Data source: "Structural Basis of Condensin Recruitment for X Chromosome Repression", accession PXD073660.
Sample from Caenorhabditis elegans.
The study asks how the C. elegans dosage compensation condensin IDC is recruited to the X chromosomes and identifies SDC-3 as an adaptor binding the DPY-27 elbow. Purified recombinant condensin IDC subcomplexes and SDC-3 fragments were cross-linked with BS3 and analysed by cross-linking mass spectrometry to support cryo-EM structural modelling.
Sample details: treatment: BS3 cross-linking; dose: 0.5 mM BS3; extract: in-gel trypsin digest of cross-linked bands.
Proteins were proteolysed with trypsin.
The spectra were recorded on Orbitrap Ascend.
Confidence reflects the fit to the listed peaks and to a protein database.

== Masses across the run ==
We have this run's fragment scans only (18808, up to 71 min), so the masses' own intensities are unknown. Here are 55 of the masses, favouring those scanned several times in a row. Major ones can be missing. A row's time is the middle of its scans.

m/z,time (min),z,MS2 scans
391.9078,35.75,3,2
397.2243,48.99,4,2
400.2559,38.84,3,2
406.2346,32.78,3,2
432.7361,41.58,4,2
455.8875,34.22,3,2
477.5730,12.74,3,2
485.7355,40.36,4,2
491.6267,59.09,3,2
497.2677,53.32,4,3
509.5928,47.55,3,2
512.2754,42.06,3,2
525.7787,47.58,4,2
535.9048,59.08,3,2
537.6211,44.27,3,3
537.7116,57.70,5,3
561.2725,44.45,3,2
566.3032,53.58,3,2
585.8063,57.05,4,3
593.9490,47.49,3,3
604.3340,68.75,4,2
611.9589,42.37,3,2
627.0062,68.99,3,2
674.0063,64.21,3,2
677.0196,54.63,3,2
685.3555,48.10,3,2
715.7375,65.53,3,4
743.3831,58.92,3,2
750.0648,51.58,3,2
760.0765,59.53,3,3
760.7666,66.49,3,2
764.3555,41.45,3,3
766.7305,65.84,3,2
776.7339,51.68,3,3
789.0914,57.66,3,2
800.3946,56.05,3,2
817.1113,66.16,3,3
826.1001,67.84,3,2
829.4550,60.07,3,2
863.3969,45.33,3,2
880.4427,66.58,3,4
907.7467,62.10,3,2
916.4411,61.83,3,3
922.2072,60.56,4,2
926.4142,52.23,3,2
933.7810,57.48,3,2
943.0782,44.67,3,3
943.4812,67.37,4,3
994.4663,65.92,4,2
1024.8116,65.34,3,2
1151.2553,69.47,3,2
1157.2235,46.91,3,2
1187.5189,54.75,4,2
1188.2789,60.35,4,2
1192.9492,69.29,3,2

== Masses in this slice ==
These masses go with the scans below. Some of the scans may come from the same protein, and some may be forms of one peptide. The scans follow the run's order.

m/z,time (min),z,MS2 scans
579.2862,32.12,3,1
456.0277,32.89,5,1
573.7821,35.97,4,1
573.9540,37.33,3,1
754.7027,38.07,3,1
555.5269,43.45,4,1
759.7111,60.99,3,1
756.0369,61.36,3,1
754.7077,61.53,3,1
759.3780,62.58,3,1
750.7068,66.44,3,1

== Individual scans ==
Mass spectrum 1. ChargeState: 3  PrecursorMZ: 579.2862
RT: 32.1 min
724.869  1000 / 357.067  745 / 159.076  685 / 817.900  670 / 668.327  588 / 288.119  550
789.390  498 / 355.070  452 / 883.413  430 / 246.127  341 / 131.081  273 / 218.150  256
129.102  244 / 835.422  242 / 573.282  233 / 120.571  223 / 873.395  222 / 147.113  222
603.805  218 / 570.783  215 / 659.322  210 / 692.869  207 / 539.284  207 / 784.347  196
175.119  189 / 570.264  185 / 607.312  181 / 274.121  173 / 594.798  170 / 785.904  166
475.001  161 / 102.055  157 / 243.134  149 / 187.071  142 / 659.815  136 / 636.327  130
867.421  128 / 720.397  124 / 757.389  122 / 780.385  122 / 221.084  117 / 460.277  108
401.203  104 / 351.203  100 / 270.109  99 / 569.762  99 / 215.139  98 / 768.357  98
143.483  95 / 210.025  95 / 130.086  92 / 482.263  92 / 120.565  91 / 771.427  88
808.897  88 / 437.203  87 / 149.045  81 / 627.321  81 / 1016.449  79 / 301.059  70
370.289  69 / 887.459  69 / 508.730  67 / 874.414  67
First choice: TGELEENKDIM(ox)LEAK
Chance of being right: 0.99
Alternative assignments: none
Assigned peaks: imm(E) (102.06), y1-H2O (129.10), y1-NH3 (130.09), a2 (131.08), y1 (147.11), b2 (159.08), int GE (187.07), int EL-CO (215.14), y2 (218.15), int EL (243.13), b3-H2O (270.11), b3 (288.12), b4 (401.20), y4 (460.28), y8 2+ (482.26), b9 2+ (508.73), y9 2+ (539.28), prec-H2O 3+ (573.28), y10-H2O 2+ (594.80), y10 2+ (603.81), y5 (607.31), y11-CH4SO 2+ (636.33), y11-H2O 2+ (659.32), y11-NH3 2+ (659.82), y11 2+ (668.33), y12-CH4SO 2+ (692.87), y6 (720.40), y12 2+ (724.87), y13-CH4SO 2+ (757.39), y7-CH4SO (771.43), y13-H2O 2+ (780.39), y14-CH4SO 2+ (785.90), y13 2+ (789.39), y14-H2O 2+ (808.90), y14 2+ (817.90), y7 (835.42), b8-H2O (883.41), b9 (1016.45)

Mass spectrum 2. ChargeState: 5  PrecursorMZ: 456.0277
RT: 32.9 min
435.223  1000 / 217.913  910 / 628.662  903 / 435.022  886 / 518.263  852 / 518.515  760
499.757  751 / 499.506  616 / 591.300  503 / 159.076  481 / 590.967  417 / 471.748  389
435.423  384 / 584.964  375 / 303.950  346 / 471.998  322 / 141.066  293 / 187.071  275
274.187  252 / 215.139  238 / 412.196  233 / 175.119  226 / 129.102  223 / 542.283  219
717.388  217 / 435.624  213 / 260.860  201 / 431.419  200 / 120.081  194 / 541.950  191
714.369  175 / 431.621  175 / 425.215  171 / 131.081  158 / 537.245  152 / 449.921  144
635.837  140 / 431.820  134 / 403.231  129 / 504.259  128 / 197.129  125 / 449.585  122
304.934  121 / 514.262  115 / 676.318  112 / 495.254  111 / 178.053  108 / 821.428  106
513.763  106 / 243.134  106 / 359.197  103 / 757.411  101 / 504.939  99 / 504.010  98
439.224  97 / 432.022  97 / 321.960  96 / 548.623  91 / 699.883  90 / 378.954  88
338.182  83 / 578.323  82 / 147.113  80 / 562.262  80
First choice: no confident match

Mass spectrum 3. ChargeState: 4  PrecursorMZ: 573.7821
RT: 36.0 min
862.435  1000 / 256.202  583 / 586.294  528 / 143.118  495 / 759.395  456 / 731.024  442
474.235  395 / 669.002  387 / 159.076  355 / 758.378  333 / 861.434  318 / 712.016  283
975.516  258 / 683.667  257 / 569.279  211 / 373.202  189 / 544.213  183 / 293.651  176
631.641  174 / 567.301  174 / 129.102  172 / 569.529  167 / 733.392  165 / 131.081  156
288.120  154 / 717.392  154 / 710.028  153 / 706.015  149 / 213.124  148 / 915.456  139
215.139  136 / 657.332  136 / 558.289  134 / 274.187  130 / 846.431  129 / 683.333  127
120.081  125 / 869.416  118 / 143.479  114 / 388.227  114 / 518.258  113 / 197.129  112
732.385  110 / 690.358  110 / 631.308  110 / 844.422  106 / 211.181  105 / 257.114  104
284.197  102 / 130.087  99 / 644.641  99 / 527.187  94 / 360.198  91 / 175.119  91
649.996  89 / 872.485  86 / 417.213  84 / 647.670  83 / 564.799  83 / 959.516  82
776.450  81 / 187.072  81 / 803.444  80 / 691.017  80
First choice: TGELEENK(cam)DIM(ox)LEAKDEVR
Chance of being right: 0.35
Alternative assignments: TGELEENKD(cam)IM(ox)LEAKDEVR - 0.15; TGELE(cam)ENKDIM(ox)LEAKDEVR - 0.15; TGELEE(cam)NKDIM(ox)LEAKDEVR - 0.15; none of these - 0.20
Assigned peaks (best match): a2 (131.08), b2 (159.08), y1 (175.12), y2 (274.19), b3 (288.12), y4 (518.26), prec-H2O 4+ (569.28), prec-NH3 4+ (569.53), y15 3+ (631.31), y15 3+ M+1 (631.64), y16 3+ (669.00), y17 3+ (712.02), y6 (717.39), y18 3+ (731.02), y7 (846.43), y8 (959.52)

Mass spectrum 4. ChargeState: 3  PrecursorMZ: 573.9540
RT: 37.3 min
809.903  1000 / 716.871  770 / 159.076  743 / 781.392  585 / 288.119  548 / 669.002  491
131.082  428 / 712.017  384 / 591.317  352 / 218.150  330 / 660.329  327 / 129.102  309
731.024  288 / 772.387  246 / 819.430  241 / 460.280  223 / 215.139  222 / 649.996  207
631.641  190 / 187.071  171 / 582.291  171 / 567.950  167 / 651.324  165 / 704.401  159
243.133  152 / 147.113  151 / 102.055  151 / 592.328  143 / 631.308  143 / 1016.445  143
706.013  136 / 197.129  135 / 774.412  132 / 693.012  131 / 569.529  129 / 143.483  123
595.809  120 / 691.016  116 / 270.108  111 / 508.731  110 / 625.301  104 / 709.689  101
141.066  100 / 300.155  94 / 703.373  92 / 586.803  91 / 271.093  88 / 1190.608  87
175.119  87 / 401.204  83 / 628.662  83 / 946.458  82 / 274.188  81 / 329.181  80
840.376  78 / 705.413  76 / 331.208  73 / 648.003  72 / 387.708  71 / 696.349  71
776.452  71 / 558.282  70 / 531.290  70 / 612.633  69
Against scan 1, this peptide measures about 16.00 Da lighter. Shared peaks include that scan's b2, b3, b4, b9, b9 2+, y1, y2 and y4. Shifted by that mass, divided by the ion's charge: that scan's y5 to 591.32, y6 to 704.40, y7 to 819.43, y9 2+ to 531.29, y10 2+ to 595.81.
First choice: TGELEENKDIMLEAK
Chance of being right: 0.99
Alternative assignments: none
Assigned peaks: imm(E) (102.06), y1-H2O (129.10), a2 (131.08), b2-H2O (141.07), y1 (147.11), b2 (159.08), int GE (187.07), int EL-CO (215.14), y2 (218.15), int EL (243.13), b3-H2O (270.11), b3 (288.12), int GEL (300.16), y3-H2O (329.18), b4 (401.20), y4 (460.28), b9 2+ (508.73), y9 2+ (531.29), prec-H2O 3+ (567.95), y10-H2O 2+ (586.80), y5 (591.32), y10 2+ (595.81), y11-H2O 2+ (651.32), y11 2+ (660.33), y6 (704.40), y12 2+ (716.87), y13-H2O 2+ (772.39), y13 2+ (781.39), y14 2+ (809.90), y7 (819.43), b9 (1016.45), y10 (1190.61)

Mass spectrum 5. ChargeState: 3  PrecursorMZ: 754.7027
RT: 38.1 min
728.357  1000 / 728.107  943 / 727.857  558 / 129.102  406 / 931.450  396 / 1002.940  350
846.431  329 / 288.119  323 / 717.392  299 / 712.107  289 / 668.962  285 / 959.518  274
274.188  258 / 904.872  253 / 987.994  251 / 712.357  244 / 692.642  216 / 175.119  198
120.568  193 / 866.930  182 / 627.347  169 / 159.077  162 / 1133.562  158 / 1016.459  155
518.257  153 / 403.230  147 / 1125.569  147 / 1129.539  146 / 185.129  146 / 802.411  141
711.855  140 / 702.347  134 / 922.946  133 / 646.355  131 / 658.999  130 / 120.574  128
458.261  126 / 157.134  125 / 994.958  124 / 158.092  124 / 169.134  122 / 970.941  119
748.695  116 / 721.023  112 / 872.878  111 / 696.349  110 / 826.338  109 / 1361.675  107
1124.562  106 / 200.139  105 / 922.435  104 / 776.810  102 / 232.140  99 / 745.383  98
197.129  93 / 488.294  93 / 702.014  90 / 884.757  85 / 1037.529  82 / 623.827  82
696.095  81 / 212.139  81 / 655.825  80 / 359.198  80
First choice: unassigned

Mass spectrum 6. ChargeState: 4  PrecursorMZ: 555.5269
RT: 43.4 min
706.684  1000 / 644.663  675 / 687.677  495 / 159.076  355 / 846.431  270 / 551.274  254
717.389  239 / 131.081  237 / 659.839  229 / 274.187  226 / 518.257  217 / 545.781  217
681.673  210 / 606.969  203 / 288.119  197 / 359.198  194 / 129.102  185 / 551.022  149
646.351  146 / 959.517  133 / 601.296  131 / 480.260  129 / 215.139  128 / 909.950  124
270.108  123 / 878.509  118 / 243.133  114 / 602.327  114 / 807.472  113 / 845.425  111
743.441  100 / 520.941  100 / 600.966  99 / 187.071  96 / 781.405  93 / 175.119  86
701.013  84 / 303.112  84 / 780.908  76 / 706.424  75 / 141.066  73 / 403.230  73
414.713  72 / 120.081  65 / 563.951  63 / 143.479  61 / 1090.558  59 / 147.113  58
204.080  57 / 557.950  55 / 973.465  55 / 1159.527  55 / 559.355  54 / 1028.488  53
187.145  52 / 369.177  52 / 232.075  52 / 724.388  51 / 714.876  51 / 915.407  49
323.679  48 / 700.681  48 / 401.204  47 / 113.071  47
Against scan 4, this peptide measures about 499.24 Da heavier. Shared peaks include that scan's b2, b3 and b4. Shifted by that mass, divided by the ion's charge: that scan's y1 to 646.35 (y5 here), y2 to 717.39 (y6 here), y4 to 959.52 (y8 here), y5 to 1090.56 (y9 here), y9 2+ to 780.91 (y13 2+ here).
First choice: TGELEENKDIMLEAKDEVR
Chance of being right: 0.99
Alternative assignments: none
Assigned peaks: a2 (131.08), b2-H2O (141.07), b2 (159.08), y1 (175.12), int GE (187.07), int EL-CO (215.14), int EL (243.13), b3-H2O (270.11), y2 (274.19), b3 (288.12), y5 2+ (323.68), y6 2+ (359.20), b4 (401.20), y3 (403.23), y7-H2O 2+ (414.71), y8 2+ (480.26), y4 (518.26), y13 3+ (520.94), y9 2+ (545.78), prec-H2O 4+ (551.02), prec-NH3 4+ (551.27), y14 3+ (563.95), y10 2+ (602.33), y15 3+ (606.97), y16 3+ (644.66), y5 (646.35), y11 2+ (659.84), y17 3+ (687.68), y18 3+ (706.68), y12-H2O 2+ (714.88), y6 (717.39), y13 2+ (780.91), y13 2+ M+1 (781.41), y14 2+ (845.43), y7 (846.43), y15 2+ (909.95), y8 (959.52), b17 2+ (973.47), y9 (1090.56)

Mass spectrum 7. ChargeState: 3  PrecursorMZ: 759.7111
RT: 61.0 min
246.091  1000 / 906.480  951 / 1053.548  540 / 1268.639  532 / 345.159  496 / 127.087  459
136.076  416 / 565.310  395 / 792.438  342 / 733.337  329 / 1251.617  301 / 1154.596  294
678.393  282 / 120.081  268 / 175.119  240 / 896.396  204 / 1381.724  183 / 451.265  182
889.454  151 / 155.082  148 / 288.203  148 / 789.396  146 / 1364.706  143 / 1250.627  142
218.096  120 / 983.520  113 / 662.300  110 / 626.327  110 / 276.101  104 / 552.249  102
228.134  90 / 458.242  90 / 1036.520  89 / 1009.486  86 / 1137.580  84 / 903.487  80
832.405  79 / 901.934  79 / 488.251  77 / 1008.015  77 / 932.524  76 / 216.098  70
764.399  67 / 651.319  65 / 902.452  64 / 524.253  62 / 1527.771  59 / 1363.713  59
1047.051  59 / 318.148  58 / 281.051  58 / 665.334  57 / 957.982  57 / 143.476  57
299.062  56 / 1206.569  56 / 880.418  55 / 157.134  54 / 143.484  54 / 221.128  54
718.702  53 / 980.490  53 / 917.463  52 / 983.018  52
First choice: (carb)-AMVIGM(ox)AYLNTFNNLNYLR
Chance of being right: 0.80
Alternative assignments: none of these - 0.20
Assigned peaks: imm(F) (120.08), imm(Y) (136.08), y1 (175.12), int NT (216.10), a2 (218.10), int LN (228.13), b2 (246.09), int GM(ox)A (276.10), y2 (288.20), int IGM(ox) (318.15), b3 (345.16), y3 (451.27), b4 (458.24), y4 (565.31), b6 (662.30), y5 (678.39), b7 (733.34), y6 (792.44), b8-CH4SO (832.41), y7-NH3 (889.45), b8 (896.40), y15-NH3 2+ (901.93), y7 (906.48), y16-H2O 2+ (957.98), y17-NH3 2+ (1008.02), b9 (1009.49), y8-NH3 (1036.52), y8 (1053.55), y9-NH3 (1137.58), y9 (1154.60), b11-H2O (1206.57), y10-H2O (1250.63), y10-NH3 (1251.62), y10 (1268.64), y11-H2O (1363.71), y11-NH3 (1364.71), y11 (1381.72), y12-NH3 (1527.77)

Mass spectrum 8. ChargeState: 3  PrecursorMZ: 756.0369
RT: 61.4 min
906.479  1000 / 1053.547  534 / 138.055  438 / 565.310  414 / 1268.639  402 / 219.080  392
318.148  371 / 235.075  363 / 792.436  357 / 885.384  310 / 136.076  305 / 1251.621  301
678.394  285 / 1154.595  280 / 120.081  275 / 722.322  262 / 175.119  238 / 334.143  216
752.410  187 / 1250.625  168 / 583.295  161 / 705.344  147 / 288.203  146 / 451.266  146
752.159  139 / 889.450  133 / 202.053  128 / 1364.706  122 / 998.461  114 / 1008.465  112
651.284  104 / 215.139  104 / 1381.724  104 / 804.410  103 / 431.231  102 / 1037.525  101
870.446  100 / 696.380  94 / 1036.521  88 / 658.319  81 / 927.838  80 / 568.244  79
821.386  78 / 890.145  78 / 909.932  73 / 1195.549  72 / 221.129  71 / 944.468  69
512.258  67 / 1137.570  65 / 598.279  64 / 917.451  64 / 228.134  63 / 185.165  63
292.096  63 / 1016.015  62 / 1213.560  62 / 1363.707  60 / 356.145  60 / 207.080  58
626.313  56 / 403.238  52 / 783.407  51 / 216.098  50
First choice: AM(ox)VIGM(diox)AYLNTFNNLNYLR
Chance of being right: 0.90
Alternative assignments: none
Assigned peaks: imm(F) (120.08), imm(Y) (136.08), y1 (175.12), int M(diox)A-CO (207.08), int NT (216.10), b2 (219.08), int LN (228.13), int M(diox)A (235.08), y2 (288.20), int GM(diox)A (292.10), b3 (318.15), int IGM(diox) (334.14), a4 (403.24), b4 (431.23), y3 (451.27), y4 (565.31), y10-NH3 2+ (626.31), b6 (651.28), b7-CH4SO (658.32), y5 (678.39), b7 (722.32), y6 (792.44), b8-CH4SO (821.39), b8 (885.38), y7-NH3 (889.45), y7 (906.48), y15-NH3 2+ (909.93), b9 (998.46), y8-NH3 (1036.52), y8-NH3 M+1 (1037.53), y8 (1053.55), y9-NH3 (1137.57), y9 (1154.60), b11-H2O (1195.55), b11 (1213.56), y10-H2O (1250.63), y10-NH3 (1251.62), y10 (1268.64), y11-H2O (1363.71), y11-NH3 (1364.71), y11 (1381.72)

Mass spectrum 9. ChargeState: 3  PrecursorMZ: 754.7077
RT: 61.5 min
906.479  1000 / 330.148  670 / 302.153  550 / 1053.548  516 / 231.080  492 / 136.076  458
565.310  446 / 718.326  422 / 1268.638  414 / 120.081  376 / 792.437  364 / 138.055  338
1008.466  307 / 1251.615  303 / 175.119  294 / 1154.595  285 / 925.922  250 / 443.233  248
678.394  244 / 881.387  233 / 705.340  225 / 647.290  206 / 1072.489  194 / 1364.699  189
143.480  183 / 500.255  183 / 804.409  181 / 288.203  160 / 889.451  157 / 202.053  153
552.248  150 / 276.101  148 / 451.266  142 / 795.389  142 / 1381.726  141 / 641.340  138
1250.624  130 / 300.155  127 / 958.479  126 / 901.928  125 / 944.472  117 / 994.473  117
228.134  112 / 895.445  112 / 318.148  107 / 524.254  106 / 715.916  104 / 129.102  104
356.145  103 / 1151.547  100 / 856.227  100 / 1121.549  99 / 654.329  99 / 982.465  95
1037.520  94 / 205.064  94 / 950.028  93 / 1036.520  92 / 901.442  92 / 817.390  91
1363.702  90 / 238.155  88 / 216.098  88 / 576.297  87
Compared with scan 8, this peptide measures about 3.99 Da lighter. The peaks in common include that scan's y4, y5, y6, y7, y8, y9, y10 and y11. Shifted by that mass: scan 8's b6 to 647.29, b7 to 718.33, b8 to 881.39, b9 to 994.47.
First choice: (fo)-AMVIGM(ox)AYLNTFNNLNYLR
Chance of being right: 0.85
Alternative assignments: none of these - 0.15
Assigned peaks: imm(F) (120.08), imm(Y) (136.08), y1 (175.12), int GM(ox) (205.06), int NT (216.10), int LN (228.13), b2 (231.08), int GM(ox)A (276.10), y2 (288.20), a3 (302.15), int IGM(ox) (318.15), b3 (330.15), b4 (443.23), y3 (451.27), b5 (500.26), y4 (565.31), b6 (647.29), b7-CH4SO (654.33), y5 (678.39), b7 (718.33), y6 (792.44), b8-CH4SO (817.39), b8 (881.39), y7-NH3 (889.45), y15-H2O 2+ (901.44), y15-NH3 2+ (901.93), y7 (906.48), y16-NH3 2+ (958.48), b9 (994.47), y8-NH3 (1036.52), y8-NH3 M+1 (1037.52), y8 (1053.55), y9 (1154.60), y10-H2O (1250.62), y10-NH3 (1251.62), y10 (1268.64), y11-H2O (1363.70), y11-NH3 (1364.70), y11 (1381.73)

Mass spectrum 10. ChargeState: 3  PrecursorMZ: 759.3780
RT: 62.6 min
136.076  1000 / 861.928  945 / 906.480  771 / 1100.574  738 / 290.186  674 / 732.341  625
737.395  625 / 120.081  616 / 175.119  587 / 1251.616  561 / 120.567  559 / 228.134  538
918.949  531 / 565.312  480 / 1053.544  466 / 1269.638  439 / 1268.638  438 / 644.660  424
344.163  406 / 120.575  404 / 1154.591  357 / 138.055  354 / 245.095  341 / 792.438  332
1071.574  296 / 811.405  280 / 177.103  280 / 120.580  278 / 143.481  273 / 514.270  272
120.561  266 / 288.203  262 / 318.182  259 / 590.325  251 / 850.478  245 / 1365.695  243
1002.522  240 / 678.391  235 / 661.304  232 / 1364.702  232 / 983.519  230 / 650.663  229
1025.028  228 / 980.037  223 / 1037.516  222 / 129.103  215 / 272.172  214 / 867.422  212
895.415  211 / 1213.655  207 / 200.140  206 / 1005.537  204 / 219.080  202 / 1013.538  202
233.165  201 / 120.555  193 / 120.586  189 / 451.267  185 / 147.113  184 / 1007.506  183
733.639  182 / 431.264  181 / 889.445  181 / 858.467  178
Compared with scan 8, the neutral mass is about 10.02 Da heavier. Shared peaks include scan 8's y3, y4, y5, y6, y7, y8, y9 and y10. Moved by the same mass: scan 8's b6 to 661.30, b7 to 732.34.
First choice: (ac)-AMVIGM(ox)AYLNTFNNLNYLR
Chance of being right: 0.85
Alternative assignments: none of these - 0.15
Assigned peaks: imm(F) (120.08), imm(Y) (136.08), y1 (175.12), int LN-CO (200.14), int M(ox)A (219.08), int LN (228.13), b2 (245.10), y2 (288.20), b3 (344.16), y3 (451.27), b5 (514.27), y4 (565.31), b6 (661.30), y5 (678.39), b7 (732.34), y6 (792.44), y7-NH3 (889.45), y7 (906.48), y17-H2O 2+ (1007.51), y8 (1053.54), y9 (1154.59), y10-NH3 (1251.62), y10 (1268.64), y10 M+1 (1269.64), y11-NH3 (1364.70), y11-NH3 M+1 (1365.70)

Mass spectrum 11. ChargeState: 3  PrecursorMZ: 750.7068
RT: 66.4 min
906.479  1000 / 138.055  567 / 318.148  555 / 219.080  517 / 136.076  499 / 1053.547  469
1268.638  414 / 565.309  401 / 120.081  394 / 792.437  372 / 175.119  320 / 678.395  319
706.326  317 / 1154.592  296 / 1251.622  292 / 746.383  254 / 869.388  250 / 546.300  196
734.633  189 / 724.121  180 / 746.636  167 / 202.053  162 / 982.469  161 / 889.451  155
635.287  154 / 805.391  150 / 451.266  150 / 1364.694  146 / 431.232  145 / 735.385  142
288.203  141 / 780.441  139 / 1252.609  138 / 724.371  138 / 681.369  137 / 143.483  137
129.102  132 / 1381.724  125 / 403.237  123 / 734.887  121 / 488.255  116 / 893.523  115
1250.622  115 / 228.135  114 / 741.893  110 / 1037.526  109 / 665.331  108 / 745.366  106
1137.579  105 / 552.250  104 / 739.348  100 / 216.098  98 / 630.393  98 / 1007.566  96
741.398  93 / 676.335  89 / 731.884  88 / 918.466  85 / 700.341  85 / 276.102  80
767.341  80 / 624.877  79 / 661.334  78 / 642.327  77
Relative to scan 9, the neutral mass is about 12.00 Da lighter. Shared peaks include that scan's y4, y5, y6, y7, y8, y9, y10 and y11. Shifted by that mass: that scan's b2 to 219.08, b3 to 318.15, b4 to 431.23, b5 to 488.26, b6 to 635.29.
First choice: AM(ox)VIGM(ox)AYLNTFNNLNYLR
Chance of being right: 0.99
Alternative assignments: none
Assigned peaks: imm(F) (120.08), imm(Y) (136.08), y1 (175.12), int NT (216.10), b2 (219.08), int LN (228.14), int GM(ox)A (276.10), y2 (288.20), b3 (318.15), a4 (403.24), b4 (431.23), y3 (451.27), b5 (488.26), y4 (565.31), b6 (635.29), b7-CH4SO (642.33), y5 (678.40), b7 (706.33), y6 (792.44), b8-CH4SO (805.39), b8 (869.39), y7-NH3 (889.45), y7 (906.48), b9 (982.47), y8 (1053.55), y9 (1154.59), y10-H2O (1250.62), y10-NH3 (1251.62), y10 (1268.64), y11-NH3 (1364.69), y11 (1381.72)

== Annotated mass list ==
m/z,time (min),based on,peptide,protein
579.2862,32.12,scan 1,TGELEENKDIM(ox)LEAK,dpy-27
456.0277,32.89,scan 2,unassigned,-
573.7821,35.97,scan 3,TGELEENK(cam)DIM(ox)LEAKDEVR (only a guess),"dpy-27, if the peptide is right"
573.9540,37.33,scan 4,TGELEENKDIMLEAK,dpy-27
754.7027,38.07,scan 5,unassigned,-
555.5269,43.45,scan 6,TGELEENKDIMLEAKDEVR,dpy-27
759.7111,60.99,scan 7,(carb)-AMVIGM(ox)AYLNTFNNLNYLR (uncertain),"dpy-27, if the peptide is right"
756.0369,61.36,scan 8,AM(ox)VIGM(diox)AYLNTFNNLNYLR,dpy-27
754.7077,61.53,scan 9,(fo)-AMVIGM(ox)AYLNTFNNLNYLR,dpy-27
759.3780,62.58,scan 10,(ac)-AMVIGM(ox)AYLNTFNNLNYLR,dpy-27
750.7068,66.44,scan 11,AM(ox)VIGM(ox)AYLNTFNNLNYLR,dpy-27

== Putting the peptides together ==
- Scans 1, 4, 6, 8, 9, 10 and 11: 3 peptides of Chromosome condensation protein dpy-27 (dpy-27, P48996). These scans cover residues 310-328 and 354-372 of its 1469 residues. Scans 3 and 7 may belong here too.